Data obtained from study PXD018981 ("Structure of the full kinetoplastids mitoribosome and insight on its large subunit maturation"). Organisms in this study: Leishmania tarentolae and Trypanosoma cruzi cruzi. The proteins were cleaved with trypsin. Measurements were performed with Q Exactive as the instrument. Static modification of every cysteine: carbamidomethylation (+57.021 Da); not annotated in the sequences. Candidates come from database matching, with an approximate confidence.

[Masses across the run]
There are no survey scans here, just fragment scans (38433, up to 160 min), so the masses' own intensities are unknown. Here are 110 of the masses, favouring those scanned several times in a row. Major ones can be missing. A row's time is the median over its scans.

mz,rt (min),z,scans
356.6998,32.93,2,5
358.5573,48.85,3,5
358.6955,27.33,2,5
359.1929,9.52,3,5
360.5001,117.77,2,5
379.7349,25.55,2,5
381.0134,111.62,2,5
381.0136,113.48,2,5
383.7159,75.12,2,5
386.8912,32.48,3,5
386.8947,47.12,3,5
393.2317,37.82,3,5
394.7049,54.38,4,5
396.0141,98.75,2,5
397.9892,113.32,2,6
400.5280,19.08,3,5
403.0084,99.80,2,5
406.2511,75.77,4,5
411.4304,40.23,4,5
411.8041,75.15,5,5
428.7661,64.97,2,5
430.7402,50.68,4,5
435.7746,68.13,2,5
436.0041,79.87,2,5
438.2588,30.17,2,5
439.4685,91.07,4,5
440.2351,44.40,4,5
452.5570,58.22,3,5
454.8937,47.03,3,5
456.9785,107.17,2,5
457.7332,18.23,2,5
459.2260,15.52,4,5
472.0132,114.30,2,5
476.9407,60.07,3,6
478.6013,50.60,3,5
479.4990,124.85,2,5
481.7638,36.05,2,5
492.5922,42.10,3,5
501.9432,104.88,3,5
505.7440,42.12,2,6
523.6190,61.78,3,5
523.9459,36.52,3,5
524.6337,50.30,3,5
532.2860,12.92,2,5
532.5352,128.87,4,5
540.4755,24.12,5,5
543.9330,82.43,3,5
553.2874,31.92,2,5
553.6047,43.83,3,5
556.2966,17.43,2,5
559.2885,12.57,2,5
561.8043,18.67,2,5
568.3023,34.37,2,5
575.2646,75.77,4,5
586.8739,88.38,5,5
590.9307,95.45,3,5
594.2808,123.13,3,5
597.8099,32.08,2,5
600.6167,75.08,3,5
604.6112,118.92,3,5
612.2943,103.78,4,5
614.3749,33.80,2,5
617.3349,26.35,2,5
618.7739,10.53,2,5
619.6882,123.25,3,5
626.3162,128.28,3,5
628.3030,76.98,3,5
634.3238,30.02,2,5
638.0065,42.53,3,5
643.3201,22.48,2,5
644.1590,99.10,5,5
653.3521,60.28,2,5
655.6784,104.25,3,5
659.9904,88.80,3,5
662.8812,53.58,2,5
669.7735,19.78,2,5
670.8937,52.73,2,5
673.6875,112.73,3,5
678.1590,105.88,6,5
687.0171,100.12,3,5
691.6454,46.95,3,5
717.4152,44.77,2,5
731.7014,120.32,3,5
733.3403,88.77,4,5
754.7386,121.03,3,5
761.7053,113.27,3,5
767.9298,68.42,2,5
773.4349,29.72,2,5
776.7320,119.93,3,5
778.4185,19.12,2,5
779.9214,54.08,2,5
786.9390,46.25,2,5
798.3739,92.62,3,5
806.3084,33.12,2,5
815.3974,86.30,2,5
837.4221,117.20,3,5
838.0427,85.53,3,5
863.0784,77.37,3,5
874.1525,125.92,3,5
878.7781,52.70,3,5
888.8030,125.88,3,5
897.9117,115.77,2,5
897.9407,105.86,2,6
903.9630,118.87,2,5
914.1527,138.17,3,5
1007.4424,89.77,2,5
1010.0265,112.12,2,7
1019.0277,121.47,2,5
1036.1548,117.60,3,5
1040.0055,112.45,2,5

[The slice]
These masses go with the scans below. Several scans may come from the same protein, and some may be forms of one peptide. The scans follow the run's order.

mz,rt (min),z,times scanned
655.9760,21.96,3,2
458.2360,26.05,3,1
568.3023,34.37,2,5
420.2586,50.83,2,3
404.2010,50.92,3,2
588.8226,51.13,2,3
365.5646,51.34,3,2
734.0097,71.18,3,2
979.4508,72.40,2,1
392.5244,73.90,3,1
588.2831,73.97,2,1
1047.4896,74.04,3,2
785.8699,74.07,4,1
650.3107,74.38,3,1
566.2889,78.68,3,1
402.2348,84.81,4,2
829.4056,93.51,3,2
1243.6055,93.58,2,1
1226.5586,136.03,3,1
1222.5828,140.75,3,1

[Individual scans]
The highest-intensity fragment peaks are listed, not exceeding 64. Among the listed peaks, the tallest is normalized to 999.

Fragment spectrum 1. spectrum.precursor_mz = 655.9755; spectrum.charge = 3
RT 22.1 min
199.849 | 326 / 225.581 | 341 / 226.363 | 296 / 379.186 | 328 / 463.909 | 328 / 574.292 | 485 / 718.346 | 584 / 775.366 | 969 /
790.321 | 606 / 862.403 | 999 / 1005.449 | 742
Ions assigned: 574.292 is y7, 718.346 is y9 +GS, 775.366 is y10 +G, 862.403 is y11 +S, 1005.449 is b11, 379.186 is y10-H2O^2
Match: SKPSSTSASGDVSGGSGGGGQAK 60%

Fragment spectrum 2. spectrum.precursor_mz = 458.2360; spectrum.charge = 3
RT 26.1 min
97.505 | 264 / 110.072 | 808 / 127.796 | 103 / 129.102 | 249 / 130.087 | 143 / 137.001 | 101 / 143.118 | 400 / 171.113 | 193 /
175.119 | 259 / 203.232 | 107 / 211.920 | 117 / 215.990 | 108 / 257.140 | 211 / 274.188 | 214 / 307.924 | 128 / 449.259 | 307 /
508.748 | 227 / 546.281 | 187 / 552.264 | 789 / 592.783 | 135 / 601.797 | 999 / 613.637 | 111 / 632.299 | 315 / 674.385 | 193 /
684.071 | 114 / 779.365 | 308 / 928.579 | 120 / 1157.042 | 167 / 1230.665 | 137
Ions assigned: 175.119 is y1 +R, 508.748 is y9^2, 552.264 is y10^2 +S, 601.797 is y11^2 +V, 171.113 is b2 +AV, 143.118 is a2
Match: AVVSNNAAERGER 90%

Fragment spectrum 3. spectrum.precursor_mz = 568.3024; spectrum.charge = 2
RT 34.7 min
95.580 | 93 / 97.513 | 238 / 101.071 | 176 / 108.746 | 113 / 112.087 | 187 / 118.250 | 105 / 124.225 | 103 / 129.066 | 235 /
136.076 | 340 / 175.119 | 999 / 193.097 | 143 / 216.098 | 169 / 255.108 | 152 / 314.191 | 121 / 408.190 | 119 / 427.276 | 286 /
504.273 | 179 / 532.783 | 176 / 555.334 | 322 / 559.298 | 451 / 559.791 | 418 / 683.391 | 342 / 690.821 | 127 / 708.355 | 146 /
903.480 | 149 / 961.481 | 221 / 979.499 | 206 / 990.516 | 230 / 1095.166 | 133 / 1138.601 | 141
Ions assigned: none
Match: unidentified

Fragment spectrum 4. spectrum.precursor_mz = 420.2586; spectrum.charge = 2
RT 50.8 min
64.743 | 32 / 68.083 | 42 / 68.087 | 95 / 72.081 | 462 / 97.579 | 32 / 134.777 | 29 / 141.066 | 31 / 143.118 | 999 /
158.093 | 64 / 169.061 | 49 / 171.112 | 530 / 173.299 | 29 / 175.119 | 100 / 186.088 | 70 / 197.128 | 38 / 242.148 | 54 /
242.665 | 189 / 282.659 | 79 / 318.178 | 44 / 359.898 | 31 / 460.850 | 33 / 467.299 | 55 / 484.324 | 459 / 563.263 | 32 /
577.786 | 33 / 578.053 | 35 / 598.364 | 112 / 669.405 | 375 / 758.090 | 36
Ions assigned: 175.119 is y1 +R, 484.324 is y4 +PVL, 242.665 is y4^2, 598.364 is y5 +N, 669.405 is y6 +A, 171.112 is b2 +AV, 242.148 is b3 +A, 158.093 is y1-NH3, 467.299 is y4-NH3, 143.118 is a2, 186.088 is int. AN, 197.128 is int. PV, 72.081 is immonium V
Match: AVANPVLR 98%

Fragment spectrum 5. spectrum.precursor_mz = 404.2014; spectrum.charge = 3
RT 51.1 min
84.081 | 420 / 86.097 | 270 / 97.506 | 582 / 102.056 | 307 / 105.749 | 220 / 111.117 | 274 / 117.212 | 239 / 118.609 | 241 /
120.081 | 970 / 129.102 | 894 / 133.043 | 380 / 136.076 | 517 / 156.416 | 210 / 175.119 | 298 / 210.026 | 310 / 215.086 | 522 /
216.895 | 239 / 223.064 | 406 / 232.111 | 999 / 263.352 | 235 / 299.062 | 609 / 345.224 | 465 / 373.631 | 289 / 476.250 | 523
Ions assigned: none
Match: unassigned

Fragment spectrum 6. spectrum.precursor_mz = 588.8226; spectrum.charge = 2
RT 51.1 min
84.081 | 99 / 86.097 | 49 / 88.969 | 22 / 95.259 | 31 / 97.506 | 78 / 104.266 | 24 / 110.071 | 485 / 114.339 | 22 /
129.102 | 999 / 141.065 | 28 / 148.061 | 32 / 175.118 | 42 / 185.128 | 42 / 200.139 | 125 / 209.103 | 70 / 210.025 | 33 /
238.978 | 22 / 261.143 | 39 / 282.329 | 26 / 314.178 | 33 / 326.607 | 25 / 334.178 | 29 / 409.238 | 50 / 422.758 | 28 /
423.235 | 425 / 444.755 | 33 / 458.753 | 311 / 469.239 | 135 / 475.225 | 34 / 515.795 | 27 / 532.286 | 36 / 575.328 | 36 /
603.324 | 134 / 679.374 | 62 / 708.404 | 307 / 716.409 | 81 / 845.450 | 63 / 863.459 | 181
Ions assigned: 148.061 is y1 +E, 261.143 is y2 +L, 469.239 is y4 +HA, 679.374 is y6 +PI, 863.459 is y8 +PS, 314.178 is b4, 708.404 is b8, 845.450 is b9 +H, 423.235 is b9^2, 458.753 is b10^2 +A, 185.128 is int. AL, 200.139 is int. AK, 209.103 is int. HA, 532.286 is int. PSPIH, 603.324 is int. PSPIHA, 84.081 is immonium K-NH3, 86.097 is immonium L/I, 110.071 is immonium H
Match: GGAKPSPIHALE 99%

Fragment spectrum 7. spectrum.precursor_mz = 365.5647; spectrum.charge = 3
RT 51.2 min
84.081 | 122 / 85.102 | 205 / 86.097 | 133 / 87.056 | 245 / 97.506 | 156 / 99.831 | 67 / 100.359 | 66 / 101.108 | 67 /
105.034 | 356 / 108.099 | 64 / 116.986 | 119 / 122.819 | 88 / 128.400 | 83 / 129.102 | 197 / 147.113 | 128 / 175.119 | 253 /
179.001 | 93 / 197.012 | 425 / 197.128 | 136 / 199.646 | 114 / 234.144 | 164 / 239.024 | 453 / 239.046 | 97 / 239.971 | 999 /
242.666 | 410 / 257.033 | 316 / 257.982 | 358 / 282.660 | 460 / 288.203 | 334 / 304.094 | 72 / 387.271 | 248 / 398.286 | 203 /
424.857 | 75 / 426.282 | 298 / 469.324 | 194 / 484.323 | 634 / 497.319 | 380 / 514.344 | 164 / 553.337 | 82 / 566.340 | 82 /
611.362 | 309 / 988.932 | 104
Compared with scan 4, the neutral mass is about 255.17 Da heavier. Shared peaks include scan 4's y1, y4 and y4^2. Shifted by that mass: that scan's b2 to 426.282 (b4 here), b3 to 497.319 (b5 here).
Ions assigned: 175.119 is y1 +R, 288.203 is y2 +L, 387.271 is y3 +V, 484.323 is y4 +P, 242.666 is y4^2, 426.282 is b4, 497.319 is b5 +A, 611.362 is b6 +N, 398.286 is a4, 469.324 is a5, 86.097 is immonium L/I, 87.056 is immonium N
Match: VRAVANPVLR 99%

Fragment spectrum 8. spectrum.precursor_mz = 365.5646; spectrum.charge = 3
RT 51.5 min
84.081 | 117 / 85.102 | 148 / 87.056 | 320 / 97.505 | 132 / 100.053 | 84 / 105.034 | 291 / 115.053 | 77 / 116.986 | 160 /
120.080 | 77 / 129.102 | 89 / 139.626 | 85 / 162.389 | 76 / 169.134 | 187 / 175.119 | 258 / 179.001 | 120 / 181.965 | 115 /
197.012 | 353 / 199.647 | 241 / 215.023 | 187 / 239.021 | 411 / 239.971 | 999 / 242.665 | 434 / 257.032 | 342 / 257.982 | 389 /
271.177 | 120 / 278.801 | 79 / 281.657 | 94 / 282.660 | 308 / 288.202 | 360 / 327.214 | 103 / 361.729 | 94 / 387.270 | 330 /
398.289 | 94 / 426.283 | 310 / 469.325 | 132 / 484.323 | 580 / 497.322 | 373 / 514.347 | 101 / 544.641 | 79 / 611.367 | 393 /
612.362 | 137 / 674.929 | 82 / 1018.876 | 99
The same precursor as scan 7 and at about the same time. Recurring here: that scan's b4, b5, b6, y1, y2, y3, y4 and y4^2.
Ions assigned: 175.119 is y1 +R, 288.202 is y2 +L, 387.270 is y3 +V, 484.323 is y4 +P, 242.665 is y4^2, 327.214 is b3 +VRA, 426.283 is b4 +V, 497.322 is b5 +A, 611.367 is b6 +N, 271.177 is y2-NH3, 120.080 is b2-NH3^2, 398.289 is a4, 469.325 is a5, 87.056 is immonium N
Match: VRAVANPVLR 99%

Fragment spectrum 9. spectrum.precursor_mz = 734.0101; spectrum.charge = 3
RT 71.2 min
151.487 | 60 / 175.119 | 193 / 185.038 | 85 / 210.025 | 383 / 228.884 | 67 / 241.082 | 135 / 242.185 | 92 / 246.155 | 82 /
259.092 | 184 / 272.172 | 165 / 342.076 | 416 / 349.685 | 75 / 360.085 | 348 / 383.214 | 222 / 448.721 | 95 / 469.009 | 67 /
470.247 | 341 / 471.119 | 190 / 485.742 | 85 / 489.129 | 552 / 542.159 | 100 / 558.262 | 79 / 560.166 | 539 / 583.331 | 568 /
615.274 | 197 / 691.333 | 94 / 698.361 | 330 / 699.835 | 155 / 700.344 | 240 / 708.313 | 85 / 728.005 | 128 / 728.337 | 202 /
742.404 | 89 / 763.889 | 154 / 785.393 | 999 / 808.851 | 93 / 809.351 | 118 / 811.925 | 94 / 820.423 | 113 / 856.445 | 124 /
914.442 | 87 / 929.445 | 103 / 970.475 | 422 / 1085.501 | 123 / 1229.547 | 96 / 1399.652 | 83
Ions assigned: 175.119 is y1 +R, 246.155 is y2 +A, 970.475 is y10, 485.742 is y10^2, 1085.501 is b9, 1229.547 is b11 +SG, 1399.652 is b13 +GL, 448.721 is y9-NH3^2, 728.005 is precursor-NH3^3, 728.337 is precursor-NH3^3 M+1
Match: WPQSTVEQESGGLSDGHGTAR with an M+1 precursor 40%; EENEGGSM(ox)GYDQLLVHLHR 10%
More than one sequence is compatible with the scan.

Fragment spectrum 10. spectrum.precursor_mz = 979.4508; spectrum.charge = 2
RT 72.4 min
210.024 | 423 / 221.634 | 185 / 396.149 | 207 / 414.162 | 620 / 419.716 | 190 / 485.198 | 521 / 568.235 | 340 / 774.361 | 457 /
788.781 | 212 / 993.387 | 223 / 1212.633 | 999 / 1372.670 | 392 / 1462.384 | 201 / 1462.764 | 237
Ions assigned: 1212.633 is y10, 1372.670 is y11 +C, 414.162 is b4, 485.198 is b5 +A, 396.149 is b4-H2O, 568.235 is b6-H2O
Match: (pyro)-QSSQATCPESGQLYYKK 90%

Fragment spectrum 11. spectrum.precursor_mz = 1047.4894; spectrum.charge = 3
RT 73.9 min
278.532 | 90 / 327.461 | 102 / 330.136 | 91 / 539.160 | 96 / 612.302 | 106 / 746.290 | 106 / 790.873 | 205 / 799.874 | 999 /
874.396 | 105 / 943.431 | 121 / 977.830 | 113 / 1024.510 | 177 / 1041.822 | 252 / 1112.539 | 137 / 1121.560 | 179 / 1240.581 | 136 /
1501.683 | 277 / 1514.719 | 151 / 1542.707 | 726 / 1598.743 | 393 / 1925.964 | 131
Ions assigned: 330.136 is y3 +HSS, 746.290 is y7, 874.396 is y8 +K, 1501.683 is y14, 1598.743 is y15 +P, 799.874 is y15^2, 1112.539 is b10, 1240.581 is b11 +Q, 1542.707 is b14 +QSS, 790.873 is y15-H2O^2, 1514.719 is a14, 1041.822 is precursor-NH3^3
Match: ALEAAQRNEEQQSSPPMGQTLKEEASHSS 90%

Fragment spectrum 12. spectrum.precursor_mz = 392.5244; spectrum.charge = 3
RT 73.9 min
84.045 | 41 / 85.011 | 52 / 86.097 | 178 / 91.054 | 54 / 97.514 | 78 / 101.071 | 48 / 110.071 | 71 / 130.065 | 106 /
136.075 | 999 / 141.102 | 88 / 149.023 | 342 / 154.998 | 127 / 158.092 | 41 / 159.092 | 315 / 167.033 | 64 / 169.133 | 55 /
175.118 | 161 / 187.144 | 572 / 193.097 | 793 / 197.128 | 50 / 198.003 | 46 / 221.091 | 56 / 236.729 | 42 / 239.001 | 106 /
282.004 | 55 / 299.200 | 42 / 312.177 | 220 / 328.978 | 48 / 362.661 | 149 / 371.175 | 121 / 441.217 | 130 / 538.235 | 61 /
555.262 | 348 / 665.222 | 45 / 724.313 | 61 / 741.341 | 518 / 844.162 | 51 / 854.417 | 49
Ions assigned: 175.118 is y1 +R, 312.177 is y2 +H, 441.217 is y3 +E, 555.262 is y4 +N, 741.341 is y5 +W, 371.175 is y5^2, 854.417 is y6 +L, 221.091 is b2 +GY, 158.092 is y1-NH3, 538.235 is y4-NH3, 724.313 is y5-NH3, 362.661 is y5-NH3^2, 193.097 is a2, 84.045 is immonium E-H2O, 86.097 is immonium L/I, 110.071 is immonium H, 136.075 is immonium Y, 159.092 is immonium W
Match: GYTLWNEHR 99%

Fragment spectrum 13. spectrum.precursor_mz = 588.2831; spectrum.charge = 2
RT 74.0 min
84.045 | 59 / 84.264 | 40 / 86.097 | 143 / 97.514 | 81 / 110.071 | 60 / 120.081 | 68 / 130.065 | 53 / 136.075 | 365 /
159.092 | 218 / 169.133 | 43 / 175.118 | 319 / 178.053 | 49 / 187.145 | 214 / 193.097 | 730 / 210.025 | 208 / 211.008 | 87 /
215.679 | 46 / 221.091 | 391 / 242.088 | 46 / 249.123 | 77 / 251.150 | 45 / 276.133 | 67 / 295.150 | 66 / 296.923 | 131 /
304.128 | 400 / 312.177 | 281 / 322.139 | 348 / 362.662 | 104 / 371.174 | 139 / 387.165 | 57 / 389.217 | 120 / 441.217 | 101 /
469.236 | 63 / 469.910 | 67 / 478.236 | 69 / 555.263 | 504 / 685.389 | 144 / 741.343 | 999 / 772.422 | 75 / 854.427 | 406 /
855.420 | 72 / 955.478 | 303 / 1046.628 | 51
Same neutral mass as scan 12, at another charge and at about the same time. Shared peaks include scan 12's b2, y1, y2, y3, y4, y5, y5^2 and y6.
Ions assigned: 175.118 is y1 +R, 312.177 is y2 +H, 441.217 is y3 +E, 555.263 is y4 +N, 741.343 is y5 +W, 371.174 is y5^2, 854.427 is y6 +L, 955.478 is y7 +T, 478.236 is y7^2, 221.091 is b2 +GY, 322.139 is b3 +T, 295.150 is y2-NH3, 362.662 is y5-NH3^2, 469.236 is y7-H2O^2, 304.128 is b3-H2O, 193.097 is a2, 84.045 is immonium E-H2O, 86.097 is immonium L/I, 110.071 is immonium H, 136.075 is immonium Y, 159.092 is immonium W
Match: GYTLWNEHR 99%

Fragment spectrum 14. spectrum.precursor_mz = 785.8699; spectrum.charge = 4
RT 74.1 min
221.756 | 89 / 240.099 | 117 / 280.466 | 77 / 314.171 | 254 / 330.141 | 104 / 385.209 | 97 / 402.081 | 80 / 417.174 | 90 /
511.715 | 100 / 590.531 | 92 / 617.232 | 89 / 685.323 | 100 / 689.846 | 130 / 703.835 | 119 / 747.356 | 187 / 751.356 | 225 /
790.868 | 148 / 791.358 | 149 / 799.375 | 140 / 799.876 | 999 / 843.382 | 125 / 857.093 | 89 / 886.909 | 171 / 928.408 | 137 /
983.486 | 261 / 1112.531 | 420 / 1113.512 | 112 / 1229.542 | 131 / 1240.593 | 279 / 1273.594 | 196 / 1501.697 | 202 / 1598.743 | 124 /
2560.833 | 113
Same neutral mass as scan 11, at another charge and at about the same time. Recurring here: that scan's b10, b11, y3, y14, y15 and y15^2.
Ions assigned: 330.141 is y3 +HSS, 417.174 is y4 +S, 1273.594 is y12, 1501.697 is y14 +PM, 751.356 is y14^2, 1598.743 is y15 +P, 799.876 is y15^2, 843.382 is y16^2 +S, 886.909 is y17^2 +S, 314.171 is b3 +ALE, 385.209 is b4 +A, 983.486 is b9, 1112.531 is b10 +E, 1240.593 is b11 +Q, 790.868 is y15-H2O^2, 791.358 is y15-NH3^2
Match: ALEAAQRNEEQQSSPPMGQTLKEEASHSS 90%

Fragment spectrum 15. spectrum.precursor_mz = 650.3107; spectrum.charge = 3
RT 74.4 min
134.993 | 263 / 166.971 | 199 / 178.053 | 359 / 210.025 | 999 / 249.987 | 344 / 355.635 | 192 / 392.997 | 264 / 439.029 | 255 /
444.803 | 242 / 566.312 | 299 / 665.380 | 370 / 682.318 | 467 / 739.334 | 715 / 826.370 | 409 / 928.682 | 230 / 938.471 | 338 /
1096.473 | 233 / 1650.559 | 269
Ions assigned: 682.318 is y5, 739.334 is y6 +G, 826.370 is y7 +S, 566.312 is b5, 665.380 is b6 +V, 938.471 is b9 +SEG
Match: LMLHAVSEGANSGSEQYR 90%

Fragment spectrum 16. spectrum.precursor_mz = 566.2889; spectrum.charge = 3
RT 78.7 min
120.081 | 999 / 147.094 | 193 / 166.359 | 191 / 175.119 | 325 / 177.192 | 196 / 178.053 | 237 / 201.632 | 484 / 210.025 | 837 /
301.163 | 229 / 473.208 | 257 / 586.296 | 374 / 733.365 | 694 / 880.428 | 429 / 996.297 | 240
Ions assigned: 175.119 is y1 +R, 201.632 is y3^2 +AR, 301.163 is b3 +SGR, 473.208 is b5 +GD, 586.296 is b6 +L, 733.365 is b7 +F, 880.428 is b8 +F, 120.081 is immonium F
Match: SGRGDLFFVNSDARR 99%

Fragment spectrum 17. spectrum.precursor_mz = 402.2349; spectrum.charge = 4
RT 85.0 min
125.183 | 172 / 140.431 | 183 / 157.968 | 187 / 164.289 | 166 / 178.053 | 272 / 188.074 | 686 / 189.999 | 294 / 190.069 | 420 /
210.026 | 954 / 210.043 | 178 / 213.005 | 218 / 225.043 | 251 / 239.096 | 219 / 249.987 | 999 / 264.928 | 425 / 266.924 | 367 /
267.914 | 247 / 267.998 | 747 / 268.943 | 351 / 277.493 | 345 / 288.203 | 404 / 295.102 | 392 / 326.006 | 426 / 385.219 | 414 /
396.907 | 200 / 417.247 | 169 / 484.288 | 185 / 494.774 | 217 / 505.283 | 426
Ions assigned: 288.203 is y2 +LR, 417.247 is y3 +E, 505.283 is y8^2, 385.219 is b3 +LRD, 484.288 is b4 +V, 494.774 is b8-NH3^2
Match: LRDVLHRDALELR 90%

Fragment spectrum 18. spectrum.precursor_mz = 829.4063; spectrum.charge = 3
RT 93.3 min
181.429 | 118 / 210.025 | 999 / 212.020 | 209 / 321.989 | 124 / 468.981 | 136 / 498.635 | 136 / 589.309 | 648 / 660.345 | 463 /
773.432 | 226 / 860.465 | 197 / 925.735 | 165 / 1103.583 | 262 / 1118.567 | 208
Ions assigned: 589.309 is y5, 660.345 is y6 +A, 773.432 is y7 +I, 860.465 is y8 +S, 1103.583 is y11 +AAT
Match: SSSTSTSTSSVGGSAVAATSIAPGPYR 60%

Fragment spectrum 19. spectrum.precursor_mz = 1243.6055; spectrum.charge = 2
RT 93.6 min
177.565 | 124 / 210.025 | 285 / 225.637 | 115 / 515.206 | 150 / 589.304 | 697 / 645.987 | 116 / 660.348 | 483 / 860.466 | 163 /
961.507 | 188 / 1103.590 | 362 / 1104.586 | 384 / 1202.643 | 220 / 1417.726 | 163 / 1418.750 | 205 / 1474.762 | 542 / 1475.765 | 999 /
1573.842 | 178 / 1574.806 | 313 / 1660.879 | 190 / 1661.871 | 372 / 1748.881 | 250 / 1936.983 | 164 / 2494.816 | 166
Ions assigned: 589.304 is y5, 660.348 is y6 +A, 860.466 is y8 +SI, 961.507 is y9 +T, 1103.590 is y11 +AA, 1202.643 is y12 +V, 1417.726 is y15 +GSA, 1474.762 is y16 +G, 1573.842 is y17 +V, 1660.879 is y18 +S, 1104.586 is y11 M+1, 1661.871 is y18 M+1
Match: SSSTSTSTSSVGGSAVAATSIAPGPYR 90%

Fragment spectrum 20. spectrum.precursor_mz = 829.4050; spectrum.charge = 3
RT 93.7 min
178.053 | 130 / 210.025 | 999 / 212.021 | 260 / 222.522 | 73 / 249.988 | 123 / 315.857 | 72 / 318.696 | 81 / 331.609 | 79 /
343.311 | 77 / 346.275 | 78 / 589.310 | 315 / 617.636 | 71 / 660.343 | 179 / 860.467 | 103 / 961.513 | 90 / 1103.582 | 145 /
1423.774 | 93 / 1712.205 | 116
Same neutral mass as scan 19, at another charge and at about the same time. Recurring here: scan 19's y5, y6, y8, y9 and y11.
Ions assigned: 589.310 is y5, 660.343 is y6 +A, 860.467 is y8 +SI, 961.513 is y9 +T, 1103.582 is y11 +AA
Match: SSSTSTSTSSVGGSAVAATSIAPGPYR 60%

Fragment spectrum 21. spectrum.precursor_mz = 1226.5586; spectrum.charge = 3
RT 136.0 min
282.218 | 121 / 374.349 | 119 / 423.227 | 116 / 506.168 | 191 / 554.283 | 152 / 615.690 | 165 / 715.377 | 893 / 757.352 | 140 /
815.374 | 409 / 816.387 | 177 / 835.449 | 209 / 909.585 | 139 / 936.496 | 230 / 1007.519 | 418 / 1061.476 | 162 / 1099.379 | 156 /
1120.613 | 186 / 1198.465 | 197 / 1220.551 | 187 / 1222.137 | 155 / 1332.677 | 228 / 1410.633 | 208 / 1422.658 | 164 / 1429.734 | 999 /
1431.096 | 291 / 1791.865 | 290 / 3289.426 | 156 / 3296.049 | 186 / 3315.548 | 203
Ions assigned: none
Match: unknown

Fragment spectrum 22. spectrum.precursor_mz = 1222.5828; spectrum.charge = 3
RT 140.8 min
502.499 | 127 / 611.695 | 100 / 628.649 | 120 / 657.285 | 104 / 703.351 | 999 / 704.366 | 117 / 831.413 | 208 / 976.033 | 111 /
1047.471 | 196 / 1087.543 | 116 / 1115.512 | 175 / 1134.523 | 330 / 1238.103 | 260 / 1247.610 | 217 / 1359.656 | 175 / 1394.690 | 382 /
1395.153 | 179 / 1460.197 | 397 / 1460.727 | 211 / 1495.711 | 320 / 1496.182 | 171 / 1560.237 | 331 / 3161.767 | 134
Ions assigned: none
Match: unknown

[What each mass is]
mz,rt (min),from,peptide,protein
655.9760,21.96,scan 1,SKPSSTSASGDVSGGSGGGGQAK (uncertain),"Ribosomal protein L30 ferredoxin-like fold domain-containing protein (A0A7J6Y554), if the peptide is right"
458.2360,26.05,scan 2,AVVSNNAAERGER,Uncharacterized protein (A0A2V2WZ39)
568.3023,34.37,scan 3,no label,-
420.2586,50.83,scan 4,AVANPVLR,Ribosomal protein L30 ferredoxin-like fold domain-containing protein (A0A7J6Y554)
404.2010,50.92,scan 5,no label,-
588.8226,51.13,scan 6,GGAKPSPIHALE,Uncharacterized protein (A0A2V2WZ39)
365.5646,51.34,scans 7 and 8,VRAVANPVLR,Ribosomal protein L30 ferredoxin-like fold domain-containing protein (A0A7J6Y554)
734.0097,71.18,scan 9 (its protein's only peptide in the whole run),WPQSTVEQESGGLSDGHGTAR with an M+1 precursor (only a guess),"Uncharacterized protein (A0A640KW49), if the peptide is right (rests on one peptide)"
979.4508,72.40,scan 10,(pyro)-QSSQATCPESGQLYYKK,Uncharacterized protein (A0A2V2WZ39)
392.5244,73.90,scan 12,GYTLWNEHR,Large ribosomal subunit protein uL3m (A0A640KS05)
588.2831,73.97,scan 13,GYTLWNEHR,Large ribosomal subunit protein uL3m (A0A640KS05)
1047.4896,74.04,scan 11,ALEAAQRNEEQQSSPPMGQTLKEEASHSS,Ribosomal protein L30 ferredoxin-like fold domain-containing protein (A0A7J6Y554)
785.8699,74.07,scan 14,ALEAAQRNEEQQSSPPMGQTLKEEASHSS,Ribosomal protein L30 ferredoxin-like fold domain-containing protein (A0A7J6Y554)
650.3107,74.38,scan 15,LMLHAVSEGANSGSEQYR,Uncharacterized protein (A0A2V2WZ39)
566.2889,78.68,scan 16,SGRGDLFFVNSDARR,Uncharacterized protein (A0A2V2WZ39)
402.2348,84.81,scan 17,LRDVLHRDALELR,Ribosomal protein L30 ferredoxin-like fold domain-containing protein (A0A7J6Y554)
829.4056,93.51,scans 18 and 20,SSSTSTSTSSVGGSAVAATSIAPGPYR (uncertain),"Ribosomal protein L30 ferredoxin-like fold domain-containing protein (A0A7J6Y554), if the peptide is right"
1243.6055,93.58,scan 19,SSSTSTSTSSVGGSAVAATSIAPGPYR,Ribosomal protein L30 ferredoxin-like fold domain-containing protein (A0A7J6Y554)
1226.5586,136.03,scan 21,no label,-
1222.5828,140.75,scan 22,no label,-

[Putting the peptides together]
- Scans 2, 6, 10, 15 and 16: 5 peptides of Uncharacterized protein (C3747_40g242, A0A2V2WZ39, Trypanosoma cruzi). These scans cover residues 41-55, 69-103 and 316-340 of its 340 residues.
- Scans 4, 7, 8, 11, 14, 17 and 19: 5 peptides of Ribosomal protein L30 ferredoxin-like fold domain-containing protein (ECC02_005317, A0A7J6Y554, Trypanosoma cruzi). These scans cover residues 48-74, 166-175, 188-200 and 208-236 of its 236 residues. Scans 1, 18 and 20 may belong here too.